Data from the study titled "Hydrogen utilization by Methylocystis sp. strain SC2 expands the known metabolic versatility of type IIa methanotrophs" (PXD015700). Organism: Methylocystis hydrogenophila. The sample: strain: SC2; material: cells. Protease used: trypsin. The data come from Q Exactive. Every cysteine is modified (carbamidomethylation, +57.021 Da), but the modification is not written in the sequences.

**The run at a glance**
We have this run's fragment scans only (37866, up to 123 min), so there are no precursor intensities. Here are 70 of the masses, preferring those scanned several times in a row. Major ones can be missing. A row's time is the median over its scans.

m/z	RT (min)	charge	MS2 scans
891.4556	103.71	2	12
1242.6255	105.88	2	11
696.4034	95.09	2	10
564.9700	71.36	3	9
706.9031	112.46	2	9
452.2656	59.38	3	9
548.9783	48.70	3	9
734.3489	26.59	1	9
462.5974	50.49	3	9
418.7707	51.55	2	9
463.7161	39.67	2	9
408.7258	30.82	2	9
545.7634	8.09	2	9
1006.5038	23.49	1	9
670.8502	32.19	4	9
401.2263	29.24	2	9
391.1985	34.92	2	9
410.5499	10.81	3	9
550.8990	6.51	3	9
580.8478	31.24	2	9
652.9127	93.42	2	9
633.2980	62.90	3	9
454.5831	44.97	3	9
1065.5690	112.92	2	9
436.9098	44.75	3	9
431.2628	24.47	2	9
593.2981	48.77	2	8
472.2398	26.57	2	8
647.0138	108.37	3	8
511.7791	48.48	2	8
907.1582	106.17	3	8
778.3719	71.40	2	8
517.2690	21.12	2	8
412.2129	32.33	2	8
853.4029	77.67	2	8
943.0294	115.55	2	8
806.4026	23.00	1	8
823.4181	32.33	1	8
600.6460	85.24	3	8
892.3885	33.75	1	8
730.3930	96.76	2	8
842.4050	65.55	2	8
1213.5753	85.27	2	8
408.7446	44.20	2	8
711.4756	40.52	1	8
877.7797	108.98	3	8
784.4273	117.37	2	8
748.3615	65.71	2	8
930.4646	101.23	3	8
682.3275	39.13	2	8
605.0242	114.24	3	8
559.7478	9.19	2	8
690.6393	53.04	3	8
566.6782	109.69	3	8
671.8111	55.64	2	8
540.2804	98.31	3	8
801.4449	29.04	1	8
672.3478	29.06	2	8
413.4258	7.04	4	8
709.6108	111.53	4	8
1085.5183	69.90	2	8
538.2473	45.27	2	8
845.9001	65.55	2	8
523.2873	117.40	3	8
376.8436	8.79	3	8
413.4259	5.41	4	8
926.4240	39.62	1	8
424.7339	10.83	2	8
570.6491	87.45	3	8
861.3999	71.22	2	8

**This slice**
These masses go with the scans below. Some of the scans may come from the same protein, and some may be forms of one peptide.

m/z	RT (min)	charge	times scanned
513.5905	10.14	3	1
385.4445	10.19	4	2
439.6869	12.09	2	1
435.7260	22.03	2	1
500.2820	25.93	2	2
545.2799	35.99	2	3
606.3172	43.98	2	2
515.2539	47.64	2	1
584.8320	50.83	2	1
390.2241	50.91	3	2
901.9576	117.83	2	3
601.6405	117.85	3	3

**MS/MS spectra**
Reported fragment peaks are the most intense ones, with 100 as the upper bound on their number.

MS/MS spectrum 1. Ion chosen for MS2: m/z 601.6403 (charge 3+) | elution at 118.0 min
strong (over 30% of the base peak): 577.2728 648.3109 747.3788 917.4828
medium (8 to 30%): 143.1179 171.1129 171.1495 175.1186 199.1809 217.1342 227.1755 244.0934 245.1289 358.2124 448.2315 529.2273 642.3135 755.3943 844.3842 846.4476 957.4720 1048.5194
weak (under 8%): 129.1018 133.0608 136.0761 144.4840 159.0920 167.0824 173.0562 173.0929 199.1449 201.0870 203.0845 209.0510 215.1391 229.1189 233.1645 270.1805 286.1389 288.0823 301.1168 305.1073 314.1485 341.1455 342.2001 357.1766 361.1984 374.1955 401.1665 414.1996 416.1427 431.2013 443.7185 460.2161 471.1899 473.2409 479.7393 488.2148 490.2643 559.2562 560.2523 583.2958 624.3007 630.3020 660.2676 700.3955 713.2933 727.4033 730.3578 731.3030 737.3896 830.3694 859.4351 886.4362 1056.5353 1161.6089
Candidate: LIDGDQLMAVVAESWR
Chance of being right: 99%
From: Phosphoglucosamine mutase (glmM, A0A3G8M6A3, Methylocystis rosea)
Ion assignments:
143.1179,internal-AV-CO
159.0920,imm(W)
171.1129,internal-AV
171.1495,internal-VV-CO
173.0562,internal-DG
173.0929,internal-AE-CO
175.1186,y1
199.1449,internal-VV
199.1809,a2
201.0870,internal-AE
203.0845,internal-MA
227.1755,b2
229.1189,internal-ID
244.0934,internal-DQ
270.1805,internal-AVV
286.1389,internal-IDG
288.0823,internal-DGD
301.1168,internal-GDQ
342.2001,b3
357.1766,internal-DQL
361.1984,y2
374.1955,y6^2
401.1665,internal-IDGD
414.1996,internal-GDQL
416.1427,internal-DGDQ
431.2013,y3-NH3
448.2315,y3
488.2148,internal-DQLM
560.2523,y4-NH3
577.2728,y4
624.3007,b6-H2O
630.3020,y5-H2O
642.3135,b6
648.3109,y5
727.4033,a7
730.3578,y6-NH3
737.3896,b7-H2O
747.3788,y6
755.3943,b7
846.4476,y7
886.4362,b8
917.4828,y8
957.4720,b9
1048.5194,y9
1056.5353,b10
1161.6089,y10

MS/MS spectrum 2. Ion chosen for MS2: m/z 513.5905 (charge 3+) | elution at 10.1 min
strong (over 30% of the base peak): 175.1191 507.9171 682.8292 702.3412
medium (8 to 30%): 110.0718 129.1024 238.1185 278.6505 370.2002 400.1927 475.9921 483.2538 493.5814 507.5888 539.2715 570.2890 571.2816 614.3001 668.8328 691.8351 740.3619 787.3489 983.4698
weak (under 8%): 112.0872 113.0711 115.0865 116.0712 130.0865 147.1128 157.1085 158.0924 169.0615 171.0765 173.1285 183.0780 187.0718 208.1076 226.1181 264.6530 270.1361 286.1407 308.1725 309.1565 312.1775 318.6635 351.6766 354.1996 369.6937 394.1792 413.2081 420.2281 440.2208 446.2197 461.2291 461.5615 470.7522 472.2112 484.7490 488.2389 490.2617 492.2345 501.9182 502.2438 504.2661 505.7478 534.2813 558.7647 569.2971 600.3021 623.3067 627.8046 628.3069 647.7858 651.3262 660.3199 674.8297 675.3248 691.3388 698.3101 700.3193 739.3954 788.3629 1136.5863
Candidate: RQN(deam)RPVSEVCHR
Chance of being right: 90%
Next best: RQ(deam)NRPVSEVCHR [10%]
From: Phosphoglucosamine mutase (glmM, A0A3G8M6A3, Methylocystis rosea)
Ion assignments (top candidate):
110.0718,imm(H)
112.0872,imm(R-NH3)
157.1085,y1-H2O
158.0924,y1-NH3
175.1191,y1
270.1361,b4-NH3^2
278.6505,b4^2
286.1407,y4^2
312.1775,y2
318.6635,b5-NH3^2
394.1792,y6^2
400.1927,b3
420.2281,b7^2
461.5615,y11^3
472.2112,y3
484.7490,b8^2
492.2345,y8^2
507.5888,precursor-H2O^3
507.9171,precursor-NH3^3
534.2813,b9^2
539.2715,b4-NH3
570.2890,y9^2
571.2816,y4
614.3001,b10^2
627.8046,y10^2
628.3069,y10^2 isotope
682.8292,b11^2
691.8351,y11^2
700.3193,y5
787.3489,y6
983.4698,y8

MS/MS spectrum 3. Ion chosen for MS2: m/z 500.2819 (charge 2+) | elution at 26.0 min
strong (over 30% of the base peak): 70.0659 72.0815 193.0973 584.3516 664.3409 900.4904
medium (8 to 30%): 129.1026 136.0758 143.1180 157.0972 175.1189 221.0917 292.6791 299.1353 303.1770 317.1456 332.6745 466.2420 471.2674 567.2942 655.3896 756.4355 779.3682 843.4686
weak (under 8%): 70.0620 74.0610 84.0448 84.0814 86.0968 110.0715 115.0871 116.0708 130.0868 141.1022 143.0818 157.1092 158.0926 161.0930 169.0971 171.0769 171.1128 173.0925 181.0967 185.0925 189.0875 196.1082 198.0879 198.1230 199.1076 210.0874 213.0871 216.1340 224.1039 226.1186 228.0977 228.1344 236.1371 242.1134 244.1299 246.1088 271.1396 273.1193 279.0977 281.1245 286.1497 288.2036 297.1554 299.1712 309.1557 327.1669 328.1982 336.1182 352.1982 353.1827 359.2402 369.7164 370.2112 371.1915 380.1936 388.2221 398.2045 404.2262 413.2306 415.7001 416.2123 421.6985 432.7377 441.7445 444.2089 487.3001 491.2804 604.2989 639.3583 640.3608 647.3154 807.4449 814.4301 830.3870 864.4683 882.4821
Candidate: VGSTAPQALR
Chance of being right: 99%
From: Phosphoglucosamine mutase (glmM, A0A3G8M6A3, Methylocystis rosea)
Ion assignments:
70.0659,imm(P)
72.0815,imm(V)
74.0610,imm(T)
84.0448,imm(Q-NH3)
86.0968,imm(L/I)
129.1026,a2
141.1022,internal-AP-CO
157.0972,b2
157.1092,y1-H2O
158.0926,y1-NH3
161.0930,internal-ST-CO
169.0971,internal-AP
171.0769,internal-ST-H2O
173.0925,internal-TA
175.1189,y1
189.0875,internal-ST
216.1340,a3
226.1186,b3-H2O
228.0977,internal-GST-H2O
244.1299,b3
246.1088,internal-GST
288.2036,y2
292.6791,y5^2
297.1554,internal-APQ
317.1456,internal-GSTA
327.1669,b4-H2O
328.1982,y6^2
359.2402,y3
369.7164,y7-H2O^2
370.2112,y7-NH3^2
388.2221,a5
398.2045,b5-H2O
413.2306,y8-H2O^2
416.2123,b5
441.7445,y9-H2O^2
487.3001,y4
491.2804,precursor-H2O^2
584.3516,y5
655.3896,y6
756.4355,y7
843.4686,y8
882.4821,y9-H2O
900.4904,y9

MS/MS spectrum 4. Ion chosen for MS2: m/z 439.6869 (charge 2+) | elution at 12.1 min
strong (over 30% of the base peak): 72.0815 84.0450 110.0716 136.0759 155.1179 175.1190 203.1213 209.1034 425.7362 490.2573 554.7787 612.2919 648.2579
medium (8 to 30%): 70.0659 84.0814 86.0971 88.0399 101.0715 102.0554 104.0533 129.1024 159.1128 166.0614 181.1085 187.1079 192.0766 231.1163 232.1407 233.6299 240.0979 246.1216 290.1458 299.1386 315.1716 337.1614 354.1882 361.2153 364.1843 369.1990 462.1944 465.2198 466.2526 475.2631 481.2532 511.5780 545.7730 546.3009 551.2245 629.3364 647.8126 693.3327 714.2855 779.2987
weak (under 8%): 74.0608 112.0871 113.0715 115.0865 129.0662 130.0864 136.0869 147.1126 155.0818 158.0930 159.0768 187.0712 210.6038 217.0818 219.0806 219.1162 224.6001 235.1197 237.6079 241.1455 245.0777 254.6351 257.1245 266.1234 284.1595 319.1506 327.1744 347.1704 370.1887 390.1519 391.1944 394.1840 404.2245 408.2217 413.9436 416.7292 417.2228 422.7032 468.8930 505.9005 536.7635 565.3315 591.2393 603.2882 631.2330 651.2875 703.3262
Candidate: VMGEGDDR
Chance of being right: 99%
From: Phosphoglucosamine mutase (glmM, A0A3G8M6A3, Methylocystis rosea)
Ion assignments:
72.0815,imm(V)
84.0450,imm(E-H2O)
88.0399,imm(D)
102.0554,imm(E)
104.0533,imm(M)
112.0871,imm(R-NH3)
158.0930,y1-NH3
175.1190,y1
203.1213,a2
231.1163,b2
290.1458,y2
390.1519,y7^2
462.1944,y4
591.2393,y5
631.2330,y6-NH3
648.2579,y6
779.2987,y7
Probable co-eluting peptide: AHQQADEEERVPHGR [z=4] - b2 209.1034, y2 232.1407, b3 337.1614, y3 369.1990, b4 465.2198, y4 466.2526, b6 651.2875

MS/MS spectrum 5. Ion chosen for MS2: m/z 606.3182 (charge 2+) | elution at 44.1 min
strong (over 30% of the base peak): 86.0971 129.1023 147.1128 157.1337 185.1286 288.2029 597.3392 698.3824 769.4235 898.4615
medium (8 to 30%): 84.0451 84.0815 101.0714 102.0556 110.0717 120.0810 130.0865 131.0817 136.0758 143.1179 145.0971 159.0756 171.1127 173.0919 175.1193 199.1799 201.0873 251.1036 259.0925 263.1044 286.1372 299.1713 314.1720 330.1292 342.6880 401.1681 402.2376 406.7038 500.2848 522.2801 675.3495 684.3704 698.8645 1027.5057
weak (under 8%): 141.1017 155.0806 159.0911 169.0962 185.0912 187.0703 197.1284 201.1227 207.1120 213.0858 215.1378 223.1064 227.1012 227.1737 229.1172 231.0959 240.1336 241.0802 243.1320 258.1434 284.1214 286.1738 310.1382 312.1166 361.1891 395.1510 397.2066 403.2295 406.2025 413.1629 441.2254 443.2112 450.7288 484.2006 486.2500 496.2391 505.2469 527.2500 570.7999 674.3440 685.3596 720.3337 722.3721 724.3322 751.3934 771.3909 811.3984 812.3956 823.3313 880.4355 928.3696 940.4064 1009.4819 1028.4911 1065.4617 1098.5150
Candidate: ALEELQFFSK
Chance of being right: 70%
Next best: another sequence or form [30%]
From: prephenate dehydratase (F7D13_03570, A0ABX6EFA1, Methylocystis rosea), if the peptide is right
Ion assignments:
84.0451,imm(E-H2O)
84.0815,imm(K-NH3)
86.0971,imm(L/I)
101.0714,imm(Q)
102.0556,imm(E)
120.0810,imm(F)
129.1023,y1-H2O
130.0865,y1-NH3
147.1128,y1
157.1337,a2
185.1286,b2
286.1738,a3
314.1720,b3
441.2254,y7-NH3^2
443.2112,b4
505.2469,y8-H2O^2
570.7999,y9^2
769.4235,y6
898.4615,y7
1027.5057,y8

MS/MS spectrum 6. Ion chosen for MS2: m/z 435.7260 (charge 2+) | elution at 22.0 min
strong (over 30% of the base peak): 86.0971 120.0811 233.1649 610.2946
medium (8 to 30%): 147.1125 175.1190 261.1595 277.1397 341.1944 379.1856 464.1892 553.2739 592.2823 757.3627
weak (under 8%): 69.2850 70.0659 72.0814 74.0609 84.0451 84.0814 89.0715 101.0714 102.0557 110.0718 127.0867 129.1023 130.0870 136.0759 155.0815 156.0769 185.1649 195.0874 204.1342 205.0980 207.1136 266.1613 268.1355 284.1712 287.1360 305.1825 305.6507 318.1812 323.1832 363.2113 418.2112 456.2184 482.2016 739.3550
Candidate: LFGPDGHK
Chance of being right: 99%
From: Phosphoglucosamine mutase (glmM, A0A3G8M6A3, Methylocystis rosea)
Ion assignments:
70.0659,imm(P)
84.0814,imm(K-NH3)
86.0971,imm(L/I)
110.0718,imm(H)
120.0811,imm(F)
127.0867,internal-GP-CO
129.1023,y1-H2O
130.0870,y1-NH3
147.1125,y1
155.0815,internal-GP
195.0874,internal-GH
205.0980,internal-FG
233.1649,a2
261.1595,b2
266.1613,y2-H2O
268.1355,y5-H2O^2
277.1397,y5^2
284.1712,y2
305.6507,y6^2
318.1812,b3
323.1832,y3-H2O
341.1944,y3
379.1856,y7^2
456.2184,y4
553.2739,y5
592.2823,y6-H2O
610.2946,y6
739.3550,y7-H2O
757.3627,y7

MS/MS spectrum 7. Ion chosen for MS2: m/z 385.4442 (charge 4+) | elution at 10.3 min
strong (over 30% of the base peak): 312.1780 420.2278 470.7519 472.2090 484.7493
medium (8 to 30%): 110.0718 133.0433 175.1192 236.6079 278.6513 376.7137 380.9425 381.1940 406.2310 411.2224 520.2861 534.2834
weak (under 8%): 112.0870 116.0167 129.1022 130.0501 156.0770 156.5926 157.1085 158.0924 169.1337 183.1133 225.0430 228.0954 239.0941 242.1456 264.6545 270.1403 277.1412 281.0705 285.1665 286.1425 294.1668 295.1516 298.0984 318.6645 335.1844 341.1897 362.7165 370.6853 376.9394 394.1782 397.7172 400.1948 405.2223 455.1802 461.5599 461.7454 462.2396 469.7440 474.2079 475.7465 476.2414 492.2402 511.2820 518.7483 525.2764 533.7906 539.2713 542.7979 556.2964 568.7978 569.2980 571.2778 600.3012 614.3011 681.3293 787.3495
The same neutral mass as scan 2, at another charge and at about the same time. Recurring here: scan 2's y2, y3, y4, y4^2, y6, y6^2, y8^2 and y11^3.
Candidate: RQN(deam)RPVSEVCHR
Chance of being right: 80%
Next best: RQ(deam)NRPVSEVCHR [20%]
From: Phosphoglucosamine mutase (glmM, A0A3G8M6A3, Methylocystis rosea)
Ion assignments (top candidate):
110.0718,imm(H)
112.0870,imm(R-NH3)
133.0433,imm(C(cam))
156.5926,y2^2
157.1085,y1-H2O
158.0924,y1-NH3
175.1192,y1
228.0954,y3-NH3^2
236.6079,y3^2
270.1403,b4-NH3^2
278.6513,b4^2
285.1665,b2
286.1425,y4^2
294.1668,y2-H2O
295.1516,y2-NH3
298.0984,internal-CH
312.1780,y2
318.6645,b5-NH3^2
376.7137,b6^2
380.9425,precursor-H2O^4
381.1940,precursor-H2O^4 isotope
394.1782,y6^2
400.1948,b3
411.2224,b7-H2O^2
420.2278,b7^2
455.1802,y3-NH3
461.5599,y11^3
472.2090,y3
475.7465,b8-H2O^2
484.7493,b8^2
492.2402,y8^2
525.2764,b9-H2O^2
534.2834,b9^2
539.2713,b4-NH3
556.2964,b4
571.2778,y4
614.3011,b10^2
787.3495,y6

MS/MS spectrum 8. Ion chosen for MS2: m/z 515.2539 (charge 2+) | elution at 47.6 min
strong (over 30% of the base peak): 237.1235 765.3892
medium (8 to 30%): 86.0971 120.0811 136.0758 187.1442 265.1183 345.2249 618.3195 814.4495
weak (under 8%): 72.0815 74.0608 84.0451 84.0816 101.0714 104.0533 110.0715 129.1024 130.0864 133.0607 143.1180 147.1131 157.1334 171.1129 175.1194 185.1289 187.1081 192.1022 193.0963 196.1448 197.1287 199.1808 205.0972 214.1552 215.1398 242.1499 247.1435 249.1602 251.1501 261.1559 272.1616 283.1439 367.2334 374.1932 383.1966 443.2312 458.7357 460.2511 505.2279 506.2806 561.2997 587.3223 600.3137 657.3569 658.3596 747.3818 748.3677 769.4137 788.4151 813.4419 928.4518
Candidate: TYFGTDGIR
Chance of being right: 99%
From: Phosphoglucosamine mutase (glmM, A0A3G8M6A3, Methylocystis rosea)
Ion assignments:
74.0608,a1
86.0971,imm(L/I)
120.0811,imm(F)
136.0758,imm(Y)
143.1180,internal-GI-CO
171.1129,internal-GI
175.1194,y1
205.0972,internal-FG
237.1235,a2
265.1183,b2
345.2249,y3
374.1932,y7-H2O^2
383.1966,y7^2
460.2511,y4
561.2997,y5
600.3137,y6-H2O
618.3195,y6
747.3818,y7-H2O
748.3677,y7-NH3
765.3892,y7
928.4518,y8

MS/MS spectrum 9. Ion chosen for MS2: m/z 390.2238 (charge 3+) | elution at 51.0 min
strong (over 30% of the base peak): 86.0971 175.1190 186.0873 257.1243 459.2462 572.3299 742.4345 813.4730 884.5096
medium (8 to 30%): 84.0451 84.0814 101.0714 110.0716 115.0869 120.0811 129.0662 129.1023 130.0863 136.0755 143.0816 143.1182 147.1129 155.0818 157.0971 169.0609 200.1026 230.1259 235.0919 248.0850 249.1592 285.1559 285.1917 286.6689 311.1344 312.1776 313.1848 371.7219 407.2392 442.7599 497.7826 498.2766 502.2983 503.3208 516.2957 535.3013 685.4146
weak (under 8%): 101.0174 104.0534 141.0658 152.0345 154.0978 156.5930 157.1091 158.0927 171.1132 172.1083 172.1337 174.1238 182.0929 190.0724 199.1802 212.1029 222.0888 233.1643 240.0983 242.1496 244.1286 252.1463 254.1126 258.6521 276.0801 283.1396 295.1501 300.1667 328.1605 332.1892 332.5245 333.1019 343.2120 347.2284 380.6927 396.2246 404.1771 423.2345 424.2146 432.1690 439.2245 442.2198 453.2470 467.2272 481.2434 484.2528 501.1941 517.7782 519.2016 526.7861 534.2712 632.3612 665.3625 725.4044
Candidate: VGQAAGLIFHR
Chance of being right: 99%
From: Phosphoglucosamine mutase (glmM, A0A3G8M6A3, Methylocystis rosea)
Ion assignments:
84.0451,imm(Q-NH3)
86.0971,imm(L/I)
101.0714,imm(Q)
110.0716,imm(H)
115.0869,internal-AA-CO
120.0811,imm(F)
129.0662,internal-AG
129.1023,a2
143.0816,internal-AA
143.1182,internal-GL-CO
156.5930,y2^2
157.0971,b2
157.1091,y1-H2O
158.0927,y1-NH3
171.1132,internal-GL
172.1083,internal-QA-CO
175.1190,y1
186.0873,internal-GQ
200.1026,internal-QA
230.1259,y3^2
242.1496,internal-AGL
257.1243,internal-GQA
285.1559,b3
286.6689,y4^2
295.1501,y2-NH3
312.1776,y2
313.1848,internal-AAGL
328.1605,internal-GQAA
343.2120,y5^2
371.7219,y6^2
407.2392,y7^2
442.2198,y3-NH3
442.7599,y8^2
459.2462,y3
467.2272,b6-NH3
484.2528,b6
497.7826,b10^2
498.2766,y9-NH3^2
526.7861,y10-NH3^2
535.3013,y10^2
572.3299,y4
685.4146,y5
725.4044,y6-NH3
742.4345,y6
813.4730,y7
884.5096,y8

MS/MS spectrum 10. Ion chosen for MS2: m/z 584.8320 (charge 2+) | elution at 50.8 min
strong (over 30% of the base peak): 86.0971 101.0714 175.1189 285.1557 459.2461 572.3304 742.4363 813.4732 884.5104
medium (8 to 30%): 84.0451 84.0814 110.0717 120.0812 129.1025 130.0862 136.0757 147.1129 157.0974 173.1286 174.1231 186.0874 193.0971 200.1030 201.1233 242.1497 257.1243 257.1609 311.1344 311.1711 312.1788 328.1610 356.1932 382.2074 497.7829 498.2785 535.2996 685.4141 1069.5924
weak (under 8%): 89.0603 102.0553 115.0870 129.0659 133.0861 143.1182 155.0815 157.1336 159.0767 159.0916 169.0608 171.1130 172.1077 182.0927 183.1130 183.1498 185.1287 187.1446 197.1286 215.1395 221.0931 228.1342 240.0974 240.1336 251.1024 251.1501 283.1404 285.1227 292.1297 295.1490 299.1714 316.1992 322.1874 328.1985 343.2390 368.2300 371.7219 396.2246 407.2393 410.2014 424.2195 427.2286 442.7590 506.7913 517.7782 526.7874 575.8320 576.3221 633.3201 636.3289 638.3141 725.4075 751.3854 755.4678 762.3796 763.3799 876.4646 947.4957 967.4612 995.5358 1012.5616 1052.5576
Same neutral mass as scan 9, at another charge and at about the same time. Shared peaks include that scan's y5, y6, y6^2, y7, y7^2, y8, y8^2 and y10^2.
Candidate: VGQAAGLIFHR
Chance of being right: 99%
From: Phosphoglucosamine mutase (glmM, A0A3G8M6A3, Methylocystis rosea)
Ion assignments:
84.0451,imm(Q-NH3)
86.0971,imm(L/I)
101.0714,imm(Q)
110.0717,imm(H)
120.0812,imm(F)
129.0659,internal-AG
129.1025,a2
143.1182,internal-GL-CO
157.0974,b2
171.1130,internal-GL
172.1077,internal-QA-CO
175.1189,y1
186.0874,internal-GQ
200.1030,internal-QA
242.1497,internal-AGL
257.1243,internal-GQA
257.1609,a3
285.1557,b3
295.1490,y2-NH3
312.1788,y2
328.1610,internal-GQAA
328.1985,a4
356.1932,b4
371.7219,y6^2
407.2393,y7^2
410.2014,b5-NH3
427.2286,b5
442.7590,y8^2
459.2461,y3
498.2785,y9-NH3^2
506.7913,y9^2
526.7874,y10-NH3^2
535.2996,y10^2
572.3304,y4
575.8320,precursor-H2O^2
576.3221,precursor-NH3^2
685.4141,y5
725.4075,y6-NH3
742.4363,y6
813.4732,y7
884.5104,y8
995.5358,y9-NH3
1012.5616,y9
1052.5576,y10-NH3
1069.5924,y10

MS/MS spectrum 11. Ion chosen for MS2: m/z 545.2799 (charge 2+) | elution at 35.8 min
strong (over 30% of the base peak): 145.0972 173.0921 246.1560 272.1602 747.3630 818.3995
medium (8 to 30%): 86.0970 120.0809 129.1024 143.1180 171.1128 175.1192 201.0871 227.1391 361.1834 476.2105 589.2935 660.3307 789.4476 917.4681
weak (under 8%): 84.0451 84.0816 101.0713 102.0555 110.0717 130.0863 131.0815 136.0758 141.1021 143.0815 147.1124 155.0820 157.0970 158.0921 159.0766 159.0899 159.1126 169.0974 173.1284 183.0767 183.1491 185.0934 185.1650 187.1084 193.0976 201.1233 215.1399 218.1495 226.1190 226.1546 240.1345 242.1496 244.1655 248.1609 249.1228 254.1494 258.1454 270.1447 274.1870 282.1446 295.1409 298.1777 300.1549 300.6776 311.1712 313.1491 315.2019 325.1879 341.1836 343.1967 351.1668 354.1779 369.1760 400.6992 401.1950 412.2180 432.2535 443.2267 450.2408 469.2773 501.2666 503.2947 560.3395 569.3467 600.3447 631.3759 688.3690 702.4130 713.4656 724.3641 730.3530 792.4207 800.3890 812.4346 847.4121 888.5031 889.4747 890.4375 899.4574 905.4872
Candidate: TAVASAIDDAR
Chance of being right: 99%
From: Phosphoglucosamine mutase (glmM, A0A3G8M6A3, Methylocystis rosea)
Ion assignments:
86.0970,imm(L/I)
131.0815,internal-AS-CO
143.1180,internal-AV-CO
145.0972,a2
155.0820,b2-H2O
158.0921,y1-NH3
159.0766,internal-AS
171.1128,internal-AV
173.0921,b2
175.1192,y1
240.1345,internal-VAS-H2O
242.1496,internal-AVA
244.1655,a3
246.1560,y2
254.1494,b3-H2O
258.1454,internal-VAS
272.1602,b3
300.1549,internal-AID
315.2019,a4
325.1879,b4-H2O
343.1967,b4
361.1834,y3
400.6992,y8-H2O^2
401.1950,y8-NH3^2
412.2180,b5-H2O
476.2105,y4
501.2666,b6
589.2935,y5
660.3307,y6
747.3630,y7
800.3890,y8-H2O
818.3995,y8
899.4574,y9-H2O
917.4681,y9

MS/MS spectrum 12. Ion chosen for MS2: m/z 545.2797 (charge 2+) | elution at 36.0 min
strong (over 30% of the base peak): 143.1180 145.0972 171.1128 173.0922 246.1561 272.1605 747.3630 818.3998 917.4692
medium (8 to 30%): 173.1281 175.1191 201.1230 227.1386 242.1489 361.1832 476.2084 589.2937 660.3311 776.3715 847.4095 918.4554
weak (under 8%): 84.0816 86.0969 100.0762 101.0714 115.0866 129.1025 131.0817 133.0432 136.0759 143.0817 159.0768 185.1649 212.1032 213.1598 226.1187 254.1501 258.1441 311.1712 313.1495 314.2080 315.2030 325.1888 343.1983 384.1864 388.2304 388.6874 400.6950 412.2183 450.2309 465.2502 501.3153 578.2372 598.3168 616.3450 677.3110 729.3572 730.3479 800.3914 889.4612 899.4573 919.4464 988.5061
The same precursor as scan 11 and at about the same time. The peaks in common include that scan's y2, y3, y4, y5, y6, y7, y8 and y9.
Candidate: TAVASAIDDAR
Chance of being right: 99%
From: Phosphoglucosamine mutase (glmM, A0A3G8M6A3, Methylocystis rosea)
Ion assignments:
86.0969,imm(L/I)
131.0817,internal-AS-CO
143.1180,internal-AV-CO
145.0972,a2
159.0768,internal-AS
171.1128,internal-AV
173.0922,b2
175.1191,y1
242.1489,internal-AVA
246.1561,y2
254.1501,b3-H2O
258.1441,internal-VAS
272.1605,b3
315.2030,a4
325.1888,b4-H2O
343.1983,b4
361.1832,y3
400.6950,y8-H2O^2
412.2183,b5-H2O
450.2309,y9-H2O^2
476.2084,y4
589.2937,y5
660.3311,y6
729.3572,y7-H2O
747.3630,y7
800.3914,y8-H2O
818.3998,y8
899.4573,y9-H2O
917.4692,y9
988.5061,y10

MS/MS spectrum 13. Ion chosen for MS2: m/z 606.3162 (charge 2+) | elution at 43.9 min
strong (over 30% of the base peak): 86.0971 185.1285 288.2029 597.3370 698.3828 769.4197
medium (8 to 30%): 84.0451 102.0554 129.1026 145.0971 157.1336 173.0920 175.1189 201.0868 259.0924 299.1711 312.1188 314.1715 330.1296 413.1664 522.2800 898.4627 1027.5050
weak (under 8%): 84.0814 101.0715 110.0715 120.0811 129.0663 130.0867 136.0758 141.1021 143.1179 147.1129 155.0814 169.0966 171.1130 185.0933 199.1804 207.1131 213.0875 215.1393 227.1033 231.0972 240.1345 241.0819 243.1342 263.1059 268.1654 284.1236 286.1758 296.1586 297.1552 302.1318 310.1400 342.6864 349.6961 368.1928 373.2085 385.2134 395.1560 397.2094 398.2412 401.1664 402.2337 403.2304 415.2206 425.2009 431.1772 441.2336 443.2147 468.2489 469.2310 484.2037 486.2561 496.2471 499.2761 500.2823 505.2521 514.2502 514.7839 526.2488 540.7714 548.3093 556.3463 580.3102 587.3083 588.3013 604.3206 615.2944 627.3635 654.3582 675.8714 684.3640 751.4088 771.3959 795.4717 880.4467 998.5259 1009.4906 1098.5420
Candidate: ALEELQFFSK
Chance of being right: 40%
Next best: another sequence or form [60%]
From: prephenate dehydratase (F7D13_03570, A0ABX6EFA1, Methylocystis rosea), if the peptide is right
Ion assignments:
84.0451,imm(E-H2O)
84.0814,imm(K-NH3)
86.0971,imm(L/I)
101.0715,imm(Q)
102.0554,imm(E)
120.0811,imm(F)
129.1026,y1-H2O
130.0867,y1-NH3
147.1129,y1
157.1336,a2
185.1285,b2
286.1758,a3
296.1586,b3-H2O
314.1715,b3
385.2134,y6^2
415.2206,a4
425.2009,b4-H2O
443.2147,b4
505.2521,y8-H2O^2
514.2502,y8^2
684.3640,b6
751.4088,y6-H2O
769.4197,y6
880.4467,y7-H2O
898.4627,y7
1009.4906,y8-H2O
1027.5050,y8

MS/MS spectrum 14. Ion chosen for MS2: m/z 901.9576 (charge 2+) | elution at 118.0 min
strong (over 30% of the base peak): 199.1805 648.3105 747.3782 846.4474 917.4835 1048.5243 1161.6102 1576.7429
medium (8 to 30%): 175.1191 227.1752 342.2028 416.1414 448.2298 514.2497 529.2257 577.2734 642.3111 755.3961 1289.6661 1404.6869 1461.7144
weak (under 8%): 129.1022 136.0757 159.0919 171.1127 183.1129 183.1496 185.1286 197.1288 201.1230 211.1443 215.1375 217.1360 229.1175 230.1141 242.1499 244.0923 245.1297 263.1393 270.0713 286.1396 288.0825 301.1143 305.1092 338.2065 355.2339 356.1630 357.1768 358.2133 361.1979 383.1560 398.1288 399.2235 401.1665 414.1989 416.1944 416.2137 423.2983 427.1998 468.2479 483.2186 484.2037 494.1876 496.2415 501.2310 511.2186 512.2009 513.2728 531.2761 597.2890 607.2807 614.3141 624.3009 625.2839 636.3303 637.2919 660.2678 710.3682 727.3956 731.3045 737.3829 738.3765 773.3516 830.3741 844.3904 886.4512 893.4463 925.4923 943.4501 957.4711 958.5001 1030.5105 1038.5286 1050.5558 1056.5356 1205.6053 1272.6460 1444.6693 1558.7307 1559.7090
The same neutral mass as scan 1, in a different charge state and at about the same time. The peaks in common include that scan's y3, y4, y5, y6, y7, y8, y9 and y10.
Candidate: LIDGDQLMAVVAESWR
Chance of being right: 99%
From: Phosphoglucosamine mutase (glmM, A0A3G8M6A3, Methylocystis rosea)
Ion assignments:
159.0919,imm(W)
171.1127,internal-AV
175.1191,y1
199.1805,a2
201.1230,internal-ID-CO
217.1360,internal-LM-CO
227.1752,b2
229.1175,internal-ID
242.1499,internal-QL
244.0923,internal-DQ
245.1297,internal-LM
286.1396,internal-IDG
288.0825,internal-DGD
301.1143,internal-GDQ
342.2028,b3
357.1768,internal-DQL
361.1979,y2
399.2235,b4
401.1665,internal-IDGD
414.1989,internal-GDQL
416.1414,internal-DGDQ
448.2298,y3
496.2415,b5-H2O
514.2497,b5
577.2734,y4
614.3141,a6
624.3009,b6-H2O
625.2839,b6-NH3
636.3303,y11-H2O^2
642.3111,b6
648.3105,y5
727.3956,a7
737.3829,b7-H2O
747.3782,y6
755.3961,b7
846.4474,y7
893.4463,precursor-NH3^2
917.4835,y8
957.4711,b9
1030.5105,y9-H2O
1038.5286,b10-H2O
1048.5243,y9
1056.5356,b10
1161.6102,y10
1272.6460,y11-NH3
1289.6661,y11
1404.6869,y12
1461.7144,y13
1558.7307,y14-H2O
1559.7090,y14-NH3
1576.7429,y14

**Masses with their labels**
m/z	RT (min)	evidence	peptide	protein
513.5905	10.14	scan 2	RQN(deam)RPVSEVCHR (site uncertain)	glmM
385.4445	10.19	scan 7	RQN(deam)RPVSEVCHR (site uncertain)	glmM
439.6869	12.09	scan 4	VMGEGDDR	glmM
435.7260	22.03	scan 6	LFGPDGHK	glmM
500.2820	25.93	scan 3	VGSTAPQALR	glmM
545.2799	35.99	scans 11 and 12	TAVASAIDDAR	glmM
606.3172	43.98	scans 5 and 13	ALEELQFFSK (uncertain)	prephenate dehydratase (A0ABX6EFA1), if the peptide is right
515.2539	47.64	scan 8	TYFGTDGIR	glmM
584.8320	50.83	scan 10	VGQAAGLIFHR	glmM
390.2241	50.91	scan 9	VGQAAGLIFHR	glmM
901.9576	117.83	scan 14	LIDGDQLMAVVAESWR	glmM
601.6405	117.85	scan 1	LIDGDQLMAVVAESWR	glmM

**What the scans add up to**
- Scans 1, 2, 3, 4, 6, 7, 8, 9, 10, 11, 12 and 14: 8 peptides of Phosphoglucosamine mutase (glmM, A0A3G8M6A3, Methylocystis rosea). These scans cover residues 4-12, 27-37, 112-119, 218-227, 257-272, 356-367, 388-398 and 420-427 of its 448 residues.